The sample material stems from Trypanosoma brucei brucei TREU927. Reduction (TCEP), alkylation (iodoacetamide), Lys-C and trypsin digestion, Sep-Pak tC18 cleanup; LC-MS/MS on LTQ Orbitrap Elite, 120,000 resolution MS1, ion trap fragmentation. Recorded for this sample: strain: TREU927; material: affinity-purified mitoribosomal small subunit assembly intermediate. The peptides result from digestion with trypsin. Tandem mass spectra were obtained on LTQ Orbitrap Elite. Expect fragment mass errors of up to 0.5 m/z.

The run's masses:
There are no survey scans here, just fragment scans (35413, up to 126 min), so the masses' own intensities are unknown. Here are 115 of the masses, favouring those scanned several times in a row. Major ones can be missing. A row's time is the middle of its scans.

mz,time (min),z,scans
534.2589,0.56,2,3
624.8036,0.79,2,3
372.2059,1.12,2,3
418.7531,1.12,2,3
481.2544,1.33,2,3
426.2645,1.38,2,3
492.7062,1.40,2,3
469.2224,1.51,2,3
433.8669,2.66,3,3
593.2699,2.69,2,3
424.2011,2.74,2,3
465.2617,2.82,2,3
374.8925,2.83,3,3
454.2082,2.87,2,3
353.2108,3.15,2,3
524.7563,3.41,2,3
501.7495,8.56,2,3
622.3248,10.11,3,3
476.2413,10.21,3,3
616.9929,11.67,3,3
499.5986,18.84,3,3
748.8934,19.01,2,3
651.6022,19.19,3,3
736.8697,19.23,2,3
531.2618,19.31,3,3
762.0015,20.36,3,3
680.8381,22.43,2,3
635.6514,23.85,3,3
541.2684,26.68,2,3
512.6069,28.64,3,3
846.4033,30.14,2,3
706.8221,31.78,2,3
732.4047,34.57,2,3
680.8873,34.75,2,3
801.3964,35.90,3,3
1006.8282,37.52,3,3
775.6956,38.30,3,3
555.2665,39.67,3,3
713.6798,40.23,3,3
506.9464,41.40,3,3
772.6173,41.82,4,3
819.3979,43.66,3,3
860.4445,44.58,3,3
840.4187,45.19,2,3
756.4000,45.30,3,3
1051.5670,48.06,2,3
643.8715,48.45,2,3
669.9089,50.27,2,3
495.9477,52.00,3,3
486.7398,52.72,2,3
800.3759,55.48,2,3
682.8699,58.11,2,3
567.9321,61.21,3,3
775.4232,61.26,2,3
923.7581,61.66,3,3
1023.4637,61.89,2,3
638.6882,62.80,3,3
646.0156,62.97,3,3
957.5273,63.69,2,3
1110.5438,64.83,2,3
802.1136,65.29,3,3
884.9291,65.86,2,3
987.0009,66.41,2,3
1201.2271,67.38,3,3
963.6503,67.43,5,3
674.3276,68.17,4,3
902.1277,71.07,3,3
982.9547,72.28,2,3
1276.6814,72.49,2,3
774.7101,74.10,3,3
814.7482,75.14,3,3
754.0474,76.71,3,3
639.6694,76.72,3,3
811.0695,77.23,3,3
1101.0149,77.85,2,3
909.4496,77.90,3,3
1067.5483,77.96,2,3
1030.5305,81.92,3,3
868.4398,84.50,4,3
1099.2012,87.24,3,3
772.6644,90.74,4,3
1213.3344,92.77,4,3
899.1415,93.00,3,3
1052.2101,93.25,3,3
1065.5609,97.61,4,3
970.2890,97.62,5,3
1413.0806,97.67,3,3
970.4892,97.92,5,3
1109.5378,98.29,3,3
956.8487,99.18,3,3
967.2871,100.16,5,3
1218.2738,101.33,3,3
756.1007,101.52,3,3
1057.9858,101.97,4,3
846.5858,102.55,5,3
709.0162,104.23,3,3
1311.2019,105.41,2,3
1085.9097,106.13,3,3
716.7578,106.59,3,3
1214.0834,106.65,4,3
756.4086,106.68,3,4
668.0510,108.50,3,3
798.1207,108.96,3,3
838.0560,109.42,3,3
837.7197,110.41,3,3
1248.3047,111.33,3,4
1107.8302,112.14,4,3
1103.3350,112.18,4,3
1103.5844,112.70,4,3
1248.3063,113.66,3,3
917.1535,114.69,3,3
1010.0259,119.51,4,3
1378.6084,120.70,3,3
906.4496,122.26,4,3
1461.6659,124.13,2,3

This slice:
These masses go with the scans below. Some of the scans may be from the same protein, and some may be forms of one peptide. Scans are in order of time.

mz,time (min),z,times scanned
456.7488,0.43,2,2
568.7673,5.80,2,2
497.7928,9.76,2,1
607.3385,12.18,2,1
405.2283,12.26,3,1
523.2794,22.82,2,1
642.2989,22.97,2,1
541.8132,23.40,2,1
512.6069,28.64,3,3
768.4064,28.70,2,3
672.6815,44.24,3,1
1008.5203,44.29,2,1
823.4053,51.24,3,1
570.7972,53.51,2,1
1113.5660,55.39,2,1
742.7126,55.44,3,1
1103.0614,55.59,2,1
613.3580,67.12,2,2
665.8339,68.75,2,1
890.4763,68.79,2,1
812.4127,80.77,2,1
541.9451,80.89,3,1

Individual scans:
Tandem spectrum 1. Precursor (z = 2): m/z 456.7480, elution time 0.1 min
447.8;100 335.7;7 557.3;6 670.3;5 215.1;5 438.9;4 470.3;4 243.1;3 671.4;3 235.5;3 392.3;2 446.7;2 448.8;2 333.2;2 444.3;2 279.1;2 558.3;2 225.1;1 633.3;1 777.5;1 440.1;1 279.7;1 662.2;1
Proposed peptide: EILSHASR
Est. probability: 99%
Source protein: TRUD domain-containing protein (Tb11.02.3800, Q385G9)
Marked peaks: precursor-H2O++ 447.8, y6++ 335.7, y5 557.3, y6 670.3, a2 215.1, y4 470.3, b2 243.1, y4++ 235.5, y7++ 392.3, y3 333.2, y5 M+1 558.3, b2-H2O 225.1, b6-H2O 633.3

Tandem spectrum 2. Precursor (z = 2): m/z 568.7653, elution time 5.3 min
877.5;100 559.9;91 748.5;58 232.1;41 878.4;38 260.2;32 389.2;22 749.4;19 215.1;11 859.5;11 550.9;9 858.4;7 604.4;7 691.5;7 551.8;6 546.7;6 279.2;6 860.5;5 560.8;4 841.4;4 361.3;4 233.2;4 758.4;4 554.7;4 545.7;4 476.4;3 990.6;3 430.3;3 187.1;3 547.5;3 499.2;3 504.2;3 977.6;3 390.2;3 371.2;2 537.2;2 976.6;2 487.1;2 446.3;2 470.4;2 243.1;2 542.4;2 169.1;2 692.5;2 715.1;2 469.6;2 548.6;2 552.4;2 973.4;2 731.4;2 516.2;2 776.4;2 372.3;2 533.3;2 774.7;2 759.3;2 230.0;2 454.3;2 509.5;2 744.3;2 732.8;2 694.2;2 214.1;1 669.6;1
Proposed peptide: C(cam)VEGSQDTIK
Est. probability: 99%
Source protein: TRUD domain-containing protein (Tb11.02.3800, Q385G9)
Marked peaks: y8 877.5, precursor-H2O++ 559.9, y7 748.5, a2 232.1, y8 M+1 878.4, b2 or y2 260.2, b3 389.2, y7 M+1 749.4, y8-H2O or b8-H2O 859.5, y5 604.4, y6 691.5, y3 361.3, b7-H2O 758.4, y4 476.4, b9 990.6, b3 M+1 390.2, b3-H2O 371.2, y9 976.6, b4 446.3, y6 M+1 692.5, b7 776.4

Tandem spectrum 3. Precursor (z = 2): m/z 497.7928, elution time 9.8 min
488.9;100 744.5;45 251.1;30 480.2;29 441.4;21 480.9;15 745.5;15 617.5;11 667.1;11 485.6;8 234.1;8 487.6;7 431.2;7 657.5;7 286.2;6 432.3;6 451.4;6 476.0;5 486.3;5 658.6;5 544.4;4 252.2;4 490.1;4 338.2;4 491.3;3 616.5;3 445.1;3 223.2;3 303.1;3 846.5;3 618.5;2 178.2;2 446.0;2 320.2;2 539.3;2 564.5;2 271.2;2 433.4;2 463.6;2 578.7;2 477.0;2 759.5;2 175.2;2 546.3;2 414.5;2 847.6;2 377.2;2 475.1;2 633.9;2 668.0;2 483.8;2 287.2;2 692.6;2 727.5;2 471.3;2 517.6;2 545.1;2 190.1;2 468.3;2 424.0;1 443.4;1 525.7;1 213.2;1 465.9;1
Proposed peptide: LHSLLQGAR
Est. probability: 99%
Source protein: TRUD domain-containing protein (Tb11.02.3800, Q385G9)
Marked peaks: precursor-H2O++ 488.9, y7 744.5, b2 251.1, y8++ 441.4, y7 M+1 745.5, y4 431.2, y6 657.5, y3-NH3 286.2, b4 451.4, y5 544.4, b3 338.2, a2 223.2, y3 303.1, b3-H2O 320.2, b5 564.5

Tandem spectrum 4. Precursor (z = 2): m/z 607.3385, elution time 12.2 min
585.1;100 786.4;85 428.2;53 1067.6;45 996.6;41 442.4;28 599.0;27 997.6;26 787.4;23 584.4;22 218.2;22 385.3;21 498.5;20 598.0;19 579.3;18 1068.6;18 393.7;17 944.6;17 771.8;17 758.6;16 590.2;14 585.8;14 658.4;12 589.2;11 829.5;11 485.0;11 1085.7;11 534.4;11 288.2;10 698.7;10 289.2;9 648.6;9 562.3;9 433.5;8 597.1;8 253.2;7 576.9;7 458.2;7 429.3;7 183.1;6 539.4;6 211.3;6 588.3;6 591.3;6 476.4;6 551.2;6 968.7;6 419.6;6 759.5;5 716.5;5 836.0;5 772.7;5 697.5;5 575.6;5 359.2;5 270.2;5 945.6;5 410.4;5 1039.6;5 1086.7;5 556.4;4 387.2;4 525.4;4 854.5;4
Proposed peptide: IRDIC(cam)QPLAK
Est. probability: 99%
Source protein: TRUD domain-containing protein (Tb11.02.3800, Q385G9)
Marked peaks: b6 786.4, y4 428.2, b9 1067.6, b8 996.6, b7++ 442.4, b8 M+1 997.6, b6 M+1 787.4, y2 218.2, b3 385.3, b9 M+1 1068.6, b6++ 393.7, y8 944.6, b5 658.4, y7 829.5, b9++ 534.4, b2-NH3 253.2, y4 M+1 429.3, y5-NH3 539.4, y6 716.5, b2 270.2, y8 M+1 945.6, y4-H2O 410.4, a9 1039.6, y5 556.4

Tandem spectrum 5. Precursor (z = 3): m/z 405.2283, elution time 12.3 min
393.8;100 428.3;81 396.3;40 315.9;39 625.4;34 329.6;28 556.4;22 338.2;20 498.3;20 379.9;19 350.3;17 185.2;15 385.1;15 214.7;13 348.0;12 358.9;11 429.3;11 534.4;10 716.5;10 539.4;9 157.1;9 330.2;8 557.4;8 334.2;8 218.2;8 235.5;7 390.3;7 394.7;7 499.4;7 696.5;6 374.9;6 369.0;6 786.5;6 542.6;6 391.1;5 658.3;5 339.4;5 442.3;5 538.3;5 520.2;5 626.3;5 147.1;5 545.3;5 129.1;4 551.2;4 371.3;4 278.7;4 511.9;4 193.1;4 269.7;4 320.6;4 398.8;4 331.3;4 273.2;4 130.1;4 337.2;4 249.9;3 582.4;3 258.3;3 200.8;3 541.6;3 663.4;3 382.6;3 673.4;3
The same neutral mass as scan 4, in a different charge state and at about the same time. Recurring here: that scan's b6, b6++, b7++, b9++, y2, y4, y5 and y6.
Proposed peptide: IRDIC(cam)QPLAK
Est. probability: 99%
Source protein: TRUD domain-containing protein (Tb11.02.3800, Q385G9)
Marked peaks: b6++ 393.8, y4 428.3, b5++ 329.6, y5 556.4, b4 498.3, y4++ 214.7, y6++ 358.9, y4 M+1 429.3, b9++ 534.4, y6 716.5, y5-NH3 539.4, y5 M+1 557.4, y2 218.2, b4 M+1 499.4, b6 786.5, b5 658.3, b7++ 442.3, y1 147.1, y1-H2O 129.1, y5++ 278.7

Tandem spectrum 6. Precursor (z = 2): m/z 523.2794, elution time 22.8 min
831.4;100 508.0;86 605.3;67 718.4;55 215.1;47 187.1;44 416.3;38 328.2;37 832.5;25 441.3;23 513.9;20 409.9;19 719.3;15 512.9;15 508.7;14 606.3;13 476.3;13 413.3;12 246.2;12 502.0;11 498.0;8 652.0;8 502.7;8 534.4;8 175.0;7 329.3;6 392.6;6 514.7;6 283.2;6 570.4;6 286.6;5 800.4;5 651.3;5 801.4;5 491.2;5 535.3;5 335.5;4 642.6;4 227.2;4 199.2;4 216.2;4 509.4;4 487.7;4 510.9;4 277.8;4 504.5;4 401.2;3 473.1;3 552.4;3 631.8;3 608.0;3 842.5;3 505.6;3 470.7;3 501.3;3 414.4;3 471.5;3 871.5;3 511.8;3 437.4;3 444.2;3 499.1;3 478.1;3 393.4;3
Proposed peptide: TLLIEDDAR
Est. probability: 99%
Source protein: TRUD domain-containing protein (Tb11.02.3800, Q385G9)
Marked peaks: y7 831.4, y5 605.3, y6 718.4, b2 215.1, a2 187.1, y7++ 416.3, b3 328.2, y7 M+1 832.5, b4 441.3, y6 M+1 719.3, y5 M+1 606.3, y4 476.3, a4 413.3, y2 246.2, y1 175.0, b5 570.4, b7 800.4, b5-H2O 552.4, b8 871.5

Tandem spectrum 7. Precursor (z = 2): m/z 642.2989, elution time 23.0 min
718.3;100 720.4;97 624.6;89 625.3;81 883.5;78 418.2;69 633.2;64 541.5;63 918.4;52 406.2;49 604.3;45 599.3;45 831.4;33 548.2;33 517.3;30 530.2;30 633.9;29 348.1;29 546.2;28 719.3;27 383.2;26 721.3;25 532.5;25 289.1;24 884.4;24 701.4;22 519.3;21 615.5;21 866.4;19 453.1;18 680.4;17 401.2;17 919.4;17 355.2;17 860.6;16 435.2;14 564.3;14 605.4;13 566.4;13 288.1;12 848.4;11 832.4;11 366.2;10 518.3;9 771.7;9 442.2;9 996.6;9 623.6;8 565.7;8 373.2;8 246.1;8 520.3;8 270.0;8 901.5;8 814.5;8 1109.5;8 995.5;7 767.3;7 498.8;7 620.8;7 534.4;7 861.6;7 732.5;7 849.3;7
Proposed peptide: DSYSLNSVENR
Est. probability: 99%
Source protein: TRUD domain-containing protein (Tb11.02.3800, Q385G9)
Marked peaks: y6 718.3, y3 418.2, precursor-H2O++ 633.2, y9++ 541.5, y8 918.4, y5 604.3, y7 831.4, b5-H2O 548.2, y4 517.3, b3-H2O 348.1, y6 M+1 719.3, y2 289.1, y6-NH3 701.4, b8 866.4, b4 453.1, b6 680.4, y3-NH3 401.2, y8 M+1 919.4, b4-H2O 435.2, y5 M+1 605.4, b8-H2O 848.4, y7 M+1 832.4, b3 366.2, y4 M+1 518.3, y8-NH3 901.5, y7-NH3 814.5, b10 1109.5, b9 995.5, b7 767.3

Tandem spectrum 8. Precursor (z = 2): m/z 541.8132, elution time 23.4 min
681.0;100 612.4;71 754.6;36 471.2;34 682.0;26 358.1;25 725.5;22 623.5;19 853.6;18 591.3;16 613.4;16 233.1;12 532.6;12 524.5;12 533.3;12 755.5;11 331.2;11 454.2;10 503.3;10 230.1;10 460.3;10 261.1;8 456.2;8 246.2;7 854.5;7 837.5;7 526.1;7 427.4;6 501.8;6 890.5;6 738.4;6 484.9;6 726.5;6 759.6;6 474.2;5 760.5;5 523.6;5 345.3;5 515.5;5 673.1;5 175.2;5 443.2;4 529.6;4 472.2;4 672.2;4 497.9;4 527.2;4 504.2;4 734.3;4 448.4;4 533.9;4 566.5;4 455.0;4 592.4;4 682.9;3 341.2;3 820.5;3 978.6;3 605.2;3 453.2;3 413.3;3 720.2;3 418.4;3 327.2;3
Proposed peptide: NDQLPVAVVK
Est. probability: 99%
Source protein: TRUD domain-containing protein (Tb11.02.3800, Q385G9)
Marked peaks: y6 612.4, b4 471.2, b3 358.1, y7 725.5, y8 853.6, y6 M+1 613.4, precursor-H2O++ 532.6, b4-NH3 454.2, b2 230.1, y2 246.2, y8 M+1 854.5, b8 837.5, b7 738.4, y7 M+1 726.5, y3 345.3, y5 515.5, a4 443.2, b4 M+1 472.2, b3-NH3 341.2, b8-NH3 820.5, b4-H2O 453.2, y3-H2O 327.2

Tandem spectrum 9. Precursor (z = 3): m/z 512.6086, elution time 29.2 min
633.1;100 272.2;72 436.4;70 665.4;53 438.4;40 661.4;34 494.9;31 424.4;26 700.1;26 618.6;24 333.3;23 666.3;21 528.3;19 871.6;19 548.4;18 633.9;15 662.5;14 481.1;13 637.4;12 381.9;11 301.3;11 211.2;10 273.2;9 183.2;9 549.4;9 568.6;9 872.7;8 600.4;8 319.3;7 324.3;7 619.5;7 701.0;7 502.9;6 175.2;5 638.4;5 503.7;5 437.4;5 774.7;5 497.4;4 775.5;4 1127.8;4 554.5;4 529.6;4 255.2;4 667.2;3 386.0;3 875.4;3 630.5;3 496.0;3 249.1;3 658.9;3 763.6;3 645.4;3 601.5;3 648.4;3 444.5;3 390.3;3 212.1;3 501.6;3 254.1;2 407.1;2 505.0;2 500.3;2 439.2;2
Proposed peptide: HYNLHPLIFEPR
Est. probability: 99%
Source protein: TRUD domain-containing protein (Tb11.02.3800, Q385G9)
Marked peaks: b10++ 633.1, y2 272.2, y7++ 436.4, b5 665.4, b7++ 438.4, y5 661.4, b8++ 494.9, y11++ 700.1, y10++ 618.6, b5++ 333.3, b5 M+1 666.3, b4 528.3, y7 871.6, y4 548.4, y5 M+1 662.5, a5 637.4, b6++ 381.9, b2 301.3, y4 M+1 549.4, b9++ 568.6, y7 M+1 872.7, y1 175.2, y6 774.7, b7 875.4, b5-NH3 648.4, y8++ 505.0

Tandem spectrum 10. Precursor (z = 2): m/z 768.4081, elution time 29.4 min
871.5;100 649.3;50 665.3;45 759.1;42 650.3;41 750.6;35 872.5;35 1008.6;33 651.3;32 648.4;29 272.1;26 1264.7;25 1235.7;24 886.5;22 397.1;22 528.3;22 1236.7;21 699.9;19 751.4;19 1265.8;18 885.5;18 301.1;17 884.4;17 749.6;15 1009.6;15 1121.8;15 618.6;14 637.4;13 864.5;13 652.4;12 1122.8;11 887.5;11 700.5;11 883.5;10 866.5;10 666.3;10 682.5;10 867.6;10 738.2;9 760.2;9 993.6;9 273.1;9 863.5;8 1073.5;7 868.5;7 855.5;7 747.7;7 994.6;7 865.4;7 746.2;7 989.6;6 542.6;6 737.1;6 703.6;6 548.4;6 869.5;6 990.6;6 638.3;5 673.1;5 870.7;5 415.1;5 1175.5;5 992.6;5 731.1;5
The same neutral mass as scan 9, at another charge and at about the same time. The peaks in common include scan 9's b2, b4, b5, y2, y4, y7, y10++ and y11++.
Proposed peptide: HYNLHPLIFEPR
Est. probability: 99%
Source protein: TRUD domain-containing protein (Tb11.02.3800, Q385G9)
Marked peaks: y7 871.5, b5 665.3, precursor-H2O++ 759.1, y7 M+1 872.5, y8 1008.6, b5-NH3 648.4, y2 272.1, b10 1264.7, y10 1235.7, b3-H2O 397.1, b4 528.3, y10 M+1 1236.7, y11++ 699.9, b10 M+1 1265.8, b2 301.1, y8 M+1 1009.6, y9 1121.8, y10++ 618.6, a5 637.4, y9 M+1 1122.8, b5 M+1 666.3, y4 548.4, b3 415.1

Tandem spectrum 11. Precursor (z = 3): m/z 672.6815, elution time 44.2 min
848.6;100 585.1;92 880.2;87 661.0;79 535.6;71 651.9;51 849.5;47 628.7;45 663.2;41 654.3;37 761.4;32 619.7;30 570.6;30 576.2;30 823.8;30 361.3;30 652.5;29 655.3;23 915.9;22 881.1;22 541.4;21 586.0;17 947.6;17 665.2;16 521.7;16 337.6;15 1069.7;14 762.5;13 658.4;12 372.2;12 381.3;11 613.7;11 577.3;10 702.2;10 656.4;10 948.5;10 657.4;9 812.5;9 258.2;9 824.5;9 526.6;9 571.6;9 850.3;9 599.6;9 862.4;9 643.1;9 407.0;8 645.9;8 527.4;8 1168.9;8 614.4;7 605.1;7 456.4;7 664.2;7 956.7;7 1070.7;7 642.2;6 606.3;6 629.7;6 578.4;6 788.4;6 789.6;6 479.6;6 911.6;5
Proposed peptide: WALSRPTSGLVSSPSEWR
Est. probability: 99%
Source protein: TRUD domain-containing protein (Tb11.02.3800, Q385G9)
Marked peaks: y7 848.6, b11++ 585.1, y16++ 880.2, b10++ 535.6, y7 M+1 849.5, b12++ 628.7, b13-H2O++ 663.2, y6 761.4, b12-H2O++ 619.7, b11-H2O++ 576.2, y15++ 823.8, y2 361.3, y17++ 915.9, y8 947.6, b10 1069.7, y6 M+1 762.5, y6++ 381.3, y13++ 702.2, y8 M+1 948.5, b7 812.5, b2 258.2, b10-H2O++ 526.6, b7++ 407.0, b11 1168.9, b5 614.4, b9 956.7, b10 M+1 1070.7

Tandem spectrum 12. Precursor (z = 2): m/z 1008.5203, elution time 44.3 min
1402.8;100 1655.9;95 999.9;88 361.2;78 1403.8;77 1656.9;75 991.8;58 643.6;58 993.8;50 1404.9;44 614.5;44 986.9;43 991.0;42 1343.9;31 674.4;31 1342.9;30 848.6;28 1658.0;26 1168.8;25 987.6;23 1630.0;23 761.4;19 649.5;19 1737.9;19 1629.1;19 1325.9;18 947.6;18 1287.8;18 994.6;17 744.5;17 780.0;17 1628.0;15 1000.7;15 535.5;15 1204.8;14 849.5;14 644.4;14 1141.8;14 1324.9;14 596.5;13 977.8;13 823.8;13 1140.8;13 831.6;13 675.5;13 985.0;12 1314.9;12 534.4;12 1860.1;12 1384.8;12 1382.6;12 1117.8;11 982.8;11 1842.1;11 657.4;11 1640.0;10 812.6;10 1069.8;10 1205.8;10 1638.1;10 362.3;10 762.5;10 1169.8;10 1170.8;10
Same neutral mass as scan 11, in a different charge state and at about the same time. Recurring here: scan 11's b10, b10++, b11, y2, y6, y7, y8 and y15++.
Proposed peptide: WALSRPTSGLVSSPSEWR
Est. probability: 99%
Source protein: TRUD domain-containing protein (Tb11.02.3800, Q385G9)
Marked peaks: y13 1402.8, b16 1655.9, precursor-H2O++ 999.9, y2 361.2, y13 M+1 1403.8, b16 M+1 1656.9, b5 614.5, b13 M+1 1343.9, y5 674.4, b13 1342.9, y7 848.6, b11 1168.8, y6 761.4, b13-NH3 1325.9, y8 947.6, y12-H2O 1287.8, y6-NH3 744.5, y14++ 780.0, a16 or y15-H2O 1628.0, b10++ 535.5, y11 1204.8, y7 M+1 849.5, b13-H2O 1324.9, b5-H2O 596.5, y15++ 823.8, y5 M+1 675.5, y13-H2O 1384.8, y10 1117.8, b17 1842.1, y5-NH3 657.4, b7 812.6, b10 1069.8, y11 M+1 1205.8, y2 M+1 362.3, y6 M+1 762.5, b11 M+1 1169.8

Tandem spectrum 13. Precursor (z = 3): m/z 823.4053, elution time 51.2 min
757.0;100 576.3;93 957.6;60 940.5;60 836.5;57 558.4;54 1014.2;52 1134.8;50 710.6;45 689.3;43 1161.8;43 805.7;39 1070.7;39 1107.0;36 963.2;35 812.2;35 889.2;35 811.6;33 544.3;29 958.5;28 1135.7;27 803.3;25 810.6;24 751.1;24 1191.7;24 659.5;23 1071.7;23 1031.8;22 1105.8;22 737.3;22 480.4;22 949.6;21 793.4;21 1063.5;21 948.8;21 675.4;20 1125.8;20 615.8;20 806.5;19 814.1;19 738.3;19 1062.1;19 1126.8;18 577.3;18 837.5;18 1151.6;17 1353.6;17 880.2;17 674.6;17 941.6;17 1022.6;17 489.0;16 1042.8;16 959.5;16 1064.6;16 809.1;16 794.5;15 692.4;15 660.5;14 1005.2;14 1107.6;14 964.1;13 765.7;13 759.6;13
Proposed peptide: SIGALLHC(cam)VAESN(deam)GVHYDHFLK
Est. probability: 95%
Source protein: TRUD domain-containing protein (Tb11.02.3800, Q385G9)
Marked peaks: y20+++ 757.0, b11++ 576.3, y16++ 957.6, y9++ 558.4, y17++ 1014.2, y20++ 1134.8, b21++ 1161.8, y18++ 1070.7, b18++ 963.2, y15++ 889.2, y4 544.3, y5 or y11++ 659.5, b19++ 1031.8, y7++ 480.4, y10++ 615.8, b11 1151.6, b13 1353.6, b10 or b19-H2O++ 1022.6, y14++ 809.1, b7 692.4, y13++ 759.6

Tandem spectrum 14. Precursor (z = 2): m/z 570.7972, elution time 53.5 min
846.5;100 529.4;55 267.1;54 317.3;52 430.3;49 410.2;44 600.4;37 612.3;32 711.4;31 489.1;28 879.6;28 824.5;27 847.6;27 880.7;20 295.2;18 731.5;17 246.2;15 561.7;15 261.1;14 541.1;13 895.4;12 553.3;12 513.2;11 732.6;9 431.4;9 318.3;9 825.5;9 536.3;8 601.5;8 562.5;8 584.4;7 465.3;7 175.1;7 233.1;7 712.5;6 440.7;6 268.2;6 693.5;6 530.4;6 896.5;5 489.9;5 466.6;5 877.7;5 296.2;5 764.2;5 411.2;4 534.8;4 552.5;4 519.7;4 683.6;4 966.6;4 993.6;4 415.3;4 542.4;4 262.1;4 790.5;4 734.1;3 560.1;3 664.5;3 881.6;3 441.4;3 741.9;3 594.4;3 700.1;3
Proposed peptide: FFDMAVLAAR
Est. probability: 99%
Source protein: TRUD domain-containing protein (Tb11.02.3800, Q385G9)
Marked peaks: y8 846.5, y5 529.4, a2 267.1, y3 317.3, y4 430.3, b3 410.2, y6 600.4, b5 612.3, b6 711.4, b7 824.5, y8 M+1 847.6, b2 295.2, y7 731.5, y2 246.2, precursor-H2O++ 561.7, b4 541.1, b8 895.4, a4 513.2, y7 M+1 732.6, y4 M+1 431.4, b7 M+1 825.5, y6 M+1 601.5, y1 175.1, b6 M+1 712.5, b6-H2O 693.5, y5 M+1 530.4, b8 M+1 896.5, b3 M+1 411.2, b9 966.6, y9 993.6, b5-H2O 594.4

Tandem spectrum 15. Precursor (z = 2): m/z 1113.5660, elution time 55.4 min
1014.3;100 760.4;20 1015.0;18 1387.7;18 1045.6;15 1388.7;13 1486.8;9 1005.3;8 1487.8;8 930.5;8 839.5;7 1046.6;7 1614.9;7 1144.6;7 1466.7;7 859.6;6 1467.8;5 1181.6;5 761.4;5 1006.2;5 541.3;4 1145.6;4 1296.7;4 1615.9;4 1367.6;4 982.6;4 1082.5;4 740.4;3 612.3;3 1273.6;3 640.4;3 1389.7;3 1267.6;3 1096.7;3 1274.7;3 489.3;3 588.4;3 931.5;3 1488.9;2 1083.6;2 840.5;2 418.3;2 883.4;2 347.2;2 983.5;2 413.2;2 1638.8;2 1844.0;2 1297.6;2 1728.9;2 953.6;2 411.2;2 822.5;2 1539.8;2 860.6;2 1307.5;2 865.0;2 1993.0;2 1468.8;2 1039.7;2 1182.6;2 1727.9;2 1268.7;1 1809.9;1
Proposed peptide: AQPSDLQVNEVDAVGDVAALSK
Est. probability: 99%
Source protein: TRUD domain-containing protein (Tb11.02.3800, Q385G9)
Marked peaks: y20++ 1014.3, y8 760.4, y14 1387.7, y11 1045.6, y14 M+1 1388.7, y15 1486.8, y15 M+1 1487.8, y10 930.5, b8 839.5, y11 M+1 1046.6, y16 1614.9, y12 1144.6, b14 1466.7, y9 859.6, b14 M+1 1467.8, b11 1181.6, y8 M+1 761.4, y12 M+1 1145.6, b12 1296.7, y16 M+1 1615.9, b13 1367.6, b10 1082.5, b7 740.4, b6 612.3, y13 1273.6, y13 M+1 1274.7, y5 489.3, y6 588.4, y10 M+1 931.5, b10 M+1 1083.6, b8 M+1 840.5, y4 418.3, y3 347.2, b16 1638.8, b12 M+1 1297.6, y9 M+1 860.6, b20 1993.0, b11 M+1 1182.6

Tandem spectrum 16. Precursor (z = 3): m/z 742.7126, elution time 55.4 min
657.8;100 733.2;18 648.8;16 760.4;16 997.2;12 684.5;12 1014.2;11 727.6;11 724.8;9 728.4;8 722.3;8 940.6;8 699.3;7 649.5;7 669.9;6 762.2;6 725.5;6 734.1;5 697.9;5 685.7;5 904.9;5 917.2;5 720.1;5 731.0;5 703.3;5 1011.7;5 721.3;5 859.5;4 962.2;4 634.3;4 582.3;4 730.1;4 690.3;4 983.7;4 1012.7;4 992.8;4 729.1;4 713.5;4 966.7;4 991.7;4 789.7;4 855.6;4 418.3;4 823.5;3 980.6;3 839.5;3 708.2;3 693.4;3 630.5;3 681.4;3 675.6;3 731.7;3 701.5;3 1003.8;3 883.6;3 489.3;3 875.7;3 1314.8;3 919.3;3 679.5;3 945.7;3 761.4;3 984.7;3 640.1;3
The same neutral mass as scan 15, at another charge and at about the same time. Shared peaks include scan 15's b8, y4, y5, y8, y9 and y20++.
Proposed peptide: AQPSDLQVNEVDAVGDVAALSK
Est. probability: 90%
Source protein: TRUD domain-containing protein (Tb11.02.3800, Q385G9)
Marked peaks: b12++ 648.8, y8 760.4, b20++ 997.2, b13++ 684.5, y20++ 1014.2, b14-H2O++ 724.8, b7-H2O 722.3, b19++ 940.6, y7 703.3, y9 859.5, y4 418.3, b8 839.5, y5 489.3, y8 M+1 761.4

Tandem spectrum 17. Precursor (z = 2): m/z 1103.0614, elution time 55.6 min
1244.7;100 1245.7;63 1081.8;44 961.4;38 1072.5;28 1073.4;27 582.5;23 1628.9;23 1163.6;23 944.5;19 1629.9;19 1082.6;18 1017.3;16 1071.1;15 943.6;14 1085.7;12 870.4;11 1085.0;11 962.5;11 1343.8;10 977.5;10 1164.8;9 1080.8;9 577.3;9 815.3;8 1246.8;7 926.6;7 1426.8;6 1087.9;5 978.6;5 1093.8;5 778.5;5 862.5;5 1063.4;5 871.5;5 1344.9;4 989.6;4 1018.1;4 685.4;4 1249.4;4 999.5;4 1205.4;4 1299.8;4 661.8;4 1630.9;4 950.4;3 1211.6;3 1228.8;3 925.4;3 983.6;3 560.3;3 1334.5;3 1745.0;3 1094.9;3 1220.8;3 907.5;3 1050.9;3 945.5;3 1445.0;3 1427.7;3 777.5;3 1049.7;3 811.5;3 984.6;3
Proposed peptide: YLNADPSTVPGIAQTWATTAK
Est. probability: 90%
Source protein: TRUD domain-containing protein (Tb11.02.3800, Q385G9)
Marked peaks: y12 1244.7, y12 M+1 1245.7, b9 961.4, y16 1628.9, b9-NH3 944.5, y16 M+1 1629.9, b9-H2O 943.6, b9 M+1 962.5, y13 1343.8, y9 977.5, b5 577.3, y16++ 815.3, y14-H2O 1426.8, y9 M+1 978.6, y7 778.5, b8 862.5, y13 M+1 1344.9, b13 1299.8, b12-NH3 1211.6, b12 1228.8, b5-NH3 560.3, b9-NH3 M+1 945.5

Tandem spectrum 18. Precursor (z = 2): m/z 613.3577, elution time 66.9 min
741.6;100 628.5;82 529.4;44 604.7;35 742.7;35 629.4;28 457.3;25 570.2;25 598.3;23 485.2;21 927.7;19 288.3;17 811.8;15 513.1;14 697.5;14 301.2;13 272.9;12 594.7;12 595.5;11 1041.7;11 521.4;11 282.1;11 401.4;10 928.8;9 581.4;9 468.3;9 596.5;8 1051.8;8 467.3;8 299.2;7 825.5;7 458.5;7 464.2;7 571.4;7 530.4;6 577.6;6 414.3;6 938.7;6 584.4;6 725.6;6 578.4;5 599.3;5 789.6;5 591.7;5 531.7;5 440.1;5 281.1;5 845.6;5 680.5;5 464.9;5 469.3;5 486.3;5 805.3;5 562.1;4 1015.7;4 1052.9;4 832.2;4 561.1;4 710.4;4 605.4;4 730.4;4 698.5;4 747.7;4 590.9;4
Proposed peptide: SPNWIVQLLR
Est. probability: 99%
Source protein: TRUD domain-containing protein (Tb11.02.3800, Q385G9)
Marked peaks: y6 741.6, y5 628.5, y4 529.4, precursor-H2O++ 604.7, y6 M+1 742.7, y5 M+1 629.4, a4 457.3, y9++ 570.2, b5 598.3, b4 485.2, y7 927.7, y2 288.3, b6 697.5, y8 1041.7, y8++ 521.4, b3-NH3 282.1, y3 401.4, y7 M+1 928.8, b5-NH3 581.4, b4-NH3 468.3, b9 1051.8, b4-H2O 467.3, b3 299.2, b7 825.5, y4 M+1 530.4, b8 938.7, b5 M+1 599.3, b3-H2O 281.1, b4 M+1 486.3, b9 M+1 1052.9, b6 M+1 698.5

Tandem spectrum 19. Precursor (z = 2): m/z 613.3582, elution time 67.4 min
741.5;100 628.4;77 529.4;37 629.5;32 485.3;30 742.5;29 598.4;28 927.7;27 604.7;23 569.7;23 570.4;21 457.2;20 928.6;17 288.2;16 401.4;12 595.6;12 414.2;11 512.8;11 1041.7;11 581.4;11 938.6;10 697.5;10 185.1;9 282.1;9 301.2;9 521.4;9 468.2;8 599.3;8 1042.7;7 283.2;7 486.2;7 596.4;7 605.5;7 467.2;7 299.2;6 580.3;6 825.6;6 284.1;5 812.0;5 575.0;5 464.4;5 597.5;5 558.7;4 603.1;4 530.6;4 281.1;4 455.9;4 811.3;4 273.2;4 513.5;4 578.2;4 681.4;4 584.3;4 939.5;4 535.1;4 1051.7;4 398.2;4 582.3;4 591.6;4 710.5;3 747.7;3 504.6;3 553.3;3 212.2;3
Same precursor as scan 18 and at about the same time. The peaks in common include that scan's y2, y3, y4, y5, y6, y7, y8 and y8++.
Proposed peptide: SPNWIVQLLR
Est. probability: 99%
Source protein: TRUD domain-containing protein (Tb11.02.3800, Q385G9)
Marked peaks: y6 741.5, y5 628.4, y4 529.4, y5 M+1 629.5, b4 485.3, y6 M+1 742.5, b5 598.4, y7 927.7, precursor-H2O++ 604.7, a4 457.2, y7 M+1 928.6, y2 288.2, y3 401.4, y8 1041.7, b5-NH3 581.4, b8 938.6, b6 697.5, b2 185.1, b3-NH3 282.1, y8++ 521.4, b4-NH3 468.2, b5 M+1 599.3, y8 M+1 1042.7, b4 M+1 486.2, b4-H2O 467.2, b3 299.2, b5-H2O 580.3, b7 825.6, y7++ 464.4, b3-H2O 281.1, b8 M+1 939.5, b9 1051.7, b5-NH3 M+1 582.3

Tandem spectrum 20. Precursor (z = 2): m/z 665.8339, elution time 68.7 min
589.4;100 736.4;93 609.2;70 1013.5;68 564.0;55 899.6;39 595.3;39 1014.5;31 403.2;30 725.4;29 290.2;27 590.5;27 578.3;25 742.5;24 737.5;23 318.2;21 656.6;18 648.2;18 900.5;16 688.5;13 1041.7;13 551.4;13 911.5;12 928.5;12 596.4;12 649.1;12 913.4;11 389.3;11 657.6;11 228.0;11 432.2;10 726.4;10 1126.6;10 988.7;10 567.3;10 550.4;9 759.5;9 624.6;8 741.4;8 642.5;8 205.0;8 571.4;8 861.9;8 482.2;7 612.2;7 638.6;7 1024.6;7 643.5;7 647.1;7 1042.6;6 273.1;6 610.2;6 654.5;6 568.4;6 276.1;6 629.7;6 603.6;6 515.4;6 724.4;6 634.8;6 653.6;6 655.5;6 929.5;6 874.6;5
Proposed peptide: GFINYFWLDR
Est. probability: 99%
Source protein: TRUD domain-containing protein (Tb11.02.3800, Q385G9)
Marked peaks: y4 589.4, y5 736.4, y7 1013.5, y8++ 564.0, y6 899.6, b5 595.3, y7 M+1 1014.5, y3 403.2, b6-NH3 725.4, y2 or a3 290.2, y4 M+1 590.5, b5-NH3 578.3, b6 742.5, y5 M+1 737.5, b3 318.2, y6 M+1 900.5, b8 1041.7, b7-NH3 911.5, b7 928.5, b5 M+1 596.4, b4 432.2, b6-NH3 M+1 726.4, y8 1126.6, a5 567.3, b2 205.0, y4-H2O 571.4, b8-NH3 1024.6, b8 M+1 1042.6, y2-NH3 273.1, b6-H2O 724.4, b7 M+1 929.5

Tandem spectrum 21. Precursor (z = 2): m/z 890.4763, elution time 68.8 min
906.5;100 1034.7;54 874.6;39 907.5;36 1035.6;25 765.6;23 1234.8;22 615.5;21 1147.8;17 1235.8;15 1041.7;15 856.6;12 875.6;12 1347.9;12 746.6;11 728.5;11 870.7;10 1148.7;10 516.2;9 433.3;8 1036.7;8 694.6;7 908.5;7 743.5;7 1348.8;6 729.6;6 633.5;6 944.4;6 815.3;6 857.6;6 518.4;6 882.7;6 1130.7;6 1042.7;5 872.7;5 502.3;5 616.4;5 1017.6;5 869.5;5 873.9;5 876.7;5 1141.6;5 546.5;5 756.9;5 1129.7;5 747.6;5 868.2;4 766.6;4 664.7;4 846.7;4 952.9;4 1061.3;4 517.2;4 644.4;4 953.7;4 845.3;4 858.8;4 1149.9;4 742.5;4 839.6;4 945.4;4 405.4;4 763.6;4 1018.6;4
Proposed peptide: LGYVLSLQPDC(cam)VFLR
Est. probability: 90%
Source protein: TRUD domain-containing protein (Tb11.02.3800, Q385G9)
Marked peaks: y7 906.5, y8 1034.7, b8 874.6, y7 M+1 907.5, y8 M+1 1035.6, y10 1234.8, b6-H2O 615.5, y9 1147.8, y10 M+1 1235.8, b8-H2O 856.6, b8 M+1 875.6, y11 1347.9, b7 746.6, b7-H2O 728.5, y9 M+1 1148.7, b4 433.3, y5 694.6, y11 M+1 1348.8, b7-H2O M+1 729.6, b6 633.5, y9-NH3 1130.7, b6-H2O M+1 616.4, y8-NH3 1017.6, b5 546.5, y9-H2O 1129.7, b7 M+1 747.6, a8 846.7, a4 405.4, y8-NH3 M+1 1018.6

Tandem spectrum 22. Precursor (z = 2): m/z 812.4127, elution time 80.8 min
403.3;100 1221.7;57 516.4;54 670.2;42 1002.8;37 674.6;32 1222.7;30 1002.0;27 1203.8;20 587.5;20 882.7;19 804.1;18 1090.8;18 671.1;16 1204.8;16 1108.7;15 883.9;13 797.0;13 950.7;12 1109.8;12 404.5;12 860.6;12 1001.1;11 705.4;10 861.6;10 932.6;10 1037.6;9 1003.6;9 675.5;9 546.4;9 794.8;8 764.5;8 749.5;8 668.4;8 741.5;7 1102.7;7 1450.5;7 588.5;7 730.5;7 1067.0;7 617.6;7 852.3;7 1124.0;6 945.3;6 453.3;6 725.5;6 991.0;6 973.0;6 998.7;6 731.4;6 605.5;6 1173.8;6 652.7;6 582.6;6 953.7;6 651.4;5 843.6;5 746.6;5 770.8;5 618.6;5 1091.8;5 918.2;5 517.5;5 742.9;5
Proposed peptide: SSYLAELWSALPMR
Est. probability: 99%
Source protein: TRUD domain-containing protein (Tb11.02.3800, Q385G9)
Marked peaks: y3 403.3, b11 1221.7, y4 516.4, y6 674.6, b11 M+1 1222.7, b11-H2O 1203.8, y5 587.5, b11-H2O M+1 1204.8, b10 1108.7, b8 950.7, b10 M+1 1109.8, y3 M+1 404.5, y7 860.6, b8-H2O 932.6, b9 1037.6, y6 M+1 675.5, b7 764.5, y9 1102.7, y5 M+1 588.5, y12++ 725.5, y10 1173.8, b6 651.4, y7-NH3 843.6, b7-H2O 746.6, y4 M+1 517.5

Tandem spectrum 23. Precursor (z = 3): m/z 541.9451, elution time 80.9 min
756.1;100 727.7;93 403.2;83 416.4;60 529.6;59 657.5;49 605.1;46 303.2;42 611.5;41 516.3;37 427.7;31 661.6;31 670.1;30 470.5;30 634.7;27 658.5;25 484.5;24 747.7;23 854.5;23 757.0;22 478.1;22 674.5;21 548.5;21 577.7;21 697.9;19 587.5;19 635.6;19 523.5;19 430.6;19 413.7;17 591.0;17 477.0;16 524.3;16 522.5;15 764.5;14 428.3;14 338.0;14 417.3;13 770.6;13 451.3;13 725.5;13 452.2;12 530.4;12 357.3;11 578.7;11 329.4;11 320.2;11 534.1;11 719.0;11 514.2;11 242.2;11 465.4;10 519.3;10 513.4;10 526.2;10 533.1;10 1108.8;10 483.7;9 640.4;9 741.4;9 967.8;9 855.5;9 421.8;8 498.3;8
Same neutral mass as scan 22, at another charge and at about the same time. Recurring here: scan 22's b7, y3, y4 and y6.
Proposed peptide: SSYLAELWSALPMR
Est. probability: 99%
Source protein: TRUD domain-containing protein (Tb11.02.3800, Q385G9)
Marked peaks: y3 403.2, b11++ 611.5, y4 516.3, y6 674.5, y5 or y10++ 587.5, y7++ 430.6, b7 764.5, b3 or y6++ 338.0, b4 451.3, y12++ or b13++ 725.5, b3-H2O 320.2, b9++ 519.3, y4-H2O 498.3

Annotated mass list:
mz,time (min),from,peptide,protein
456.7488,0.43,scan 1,EILSHASR,TRUD domain-containing protein (Q385G9)
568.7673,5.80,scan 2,C(cam)VEGSQDTIK,TRUD domain-containing protein (Q385G9)
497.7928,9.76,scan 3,LHSLLQGAR,TRUD domain-containing protein (Q385G9)
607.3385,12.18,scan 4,IRDIC(cam)QPLAK,TRUD domain-containing protein (Q385G9)
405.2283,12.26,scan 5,IRDIC(cam)QPLAK,TRUD domain-containing protein (Q385G9)
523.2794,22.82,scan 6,TLLIEDDAR,TRUD domain-containing protein (Q385G9)
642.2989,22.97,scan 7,DSYSLNSVENR,TRUD domain-containing protein (Q385G9)
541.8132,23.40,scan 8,NDQLPVAVVK,TRUD domain-containing protein (Q385G9)
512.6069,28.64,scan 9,HYNLHPLIFEPR,TRUD domain-containing protein (Q385G9)
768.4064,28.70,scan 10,HYNLHPLIFEPR,TRUD domain-containing protein (Q385G9)
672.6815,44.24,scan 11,WALSRPTSGLVSSPSEWR,TRUD domain-containing protein (Q385G9)
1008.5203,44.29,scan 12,WALSRPTSGLVSSPSEWR,TRUD domain-containing protein (Q385G9)
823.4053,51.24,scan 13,SIGALLHC(cam)VAESN(deam)GVHYDHFLK,TRUD domain-containing protein (Q385G9)
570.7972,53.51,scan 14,FFDMAVLAAR,TRUD domain-containing protein (Q385G9)
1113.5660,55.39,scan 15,AQPSDLQVNEVDAVGDVAALSK,TRUD domain-containing protein (Q385G9)
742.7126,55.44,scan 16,AQPSDLQVNEVDAVGDVAALSK,TRUD domain-containing protein (Q385G9)
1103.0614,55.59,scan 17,YLNADPSTVPGIAQTWATTAK,TRUD domain-containing protein (Q385G9)
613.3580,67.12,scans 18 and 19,SPNWIVQLLR,TRUD domain-containing protein (Q385G9)
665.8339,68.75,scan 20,GFINYFWLDR,TRUD domain-containing protein (Q385G9)
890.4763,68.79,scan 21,LGYVLSLQPDC(cam)VFLR,TRUD domain-containing protein (Q385G9)
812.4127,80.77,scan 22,SSYLAELWSALPMR,TRUD domain-containing protein (Q385G9)
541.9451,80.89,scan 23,SSYLAELWSALPMR,TRUD domain-containing protein (Q385G9)

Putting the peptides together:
- Scans 1, 2, 3, 4, 5, 6, 7, 8, 9, 10, 11, 12, 13, 14, 15, 16, 17, 18, 19, 20, 21, 22 and 23: 17 peptides of TRUD domain-containing protein (Tb11.02.3800, Q385G9). These scans cover residues 12-29, 47-88, 102-110, 151-176, 198-217, 225-233, 243-252, 262-271, 279-288, 294-336, 340-349 and 363-376 of its 616 residues.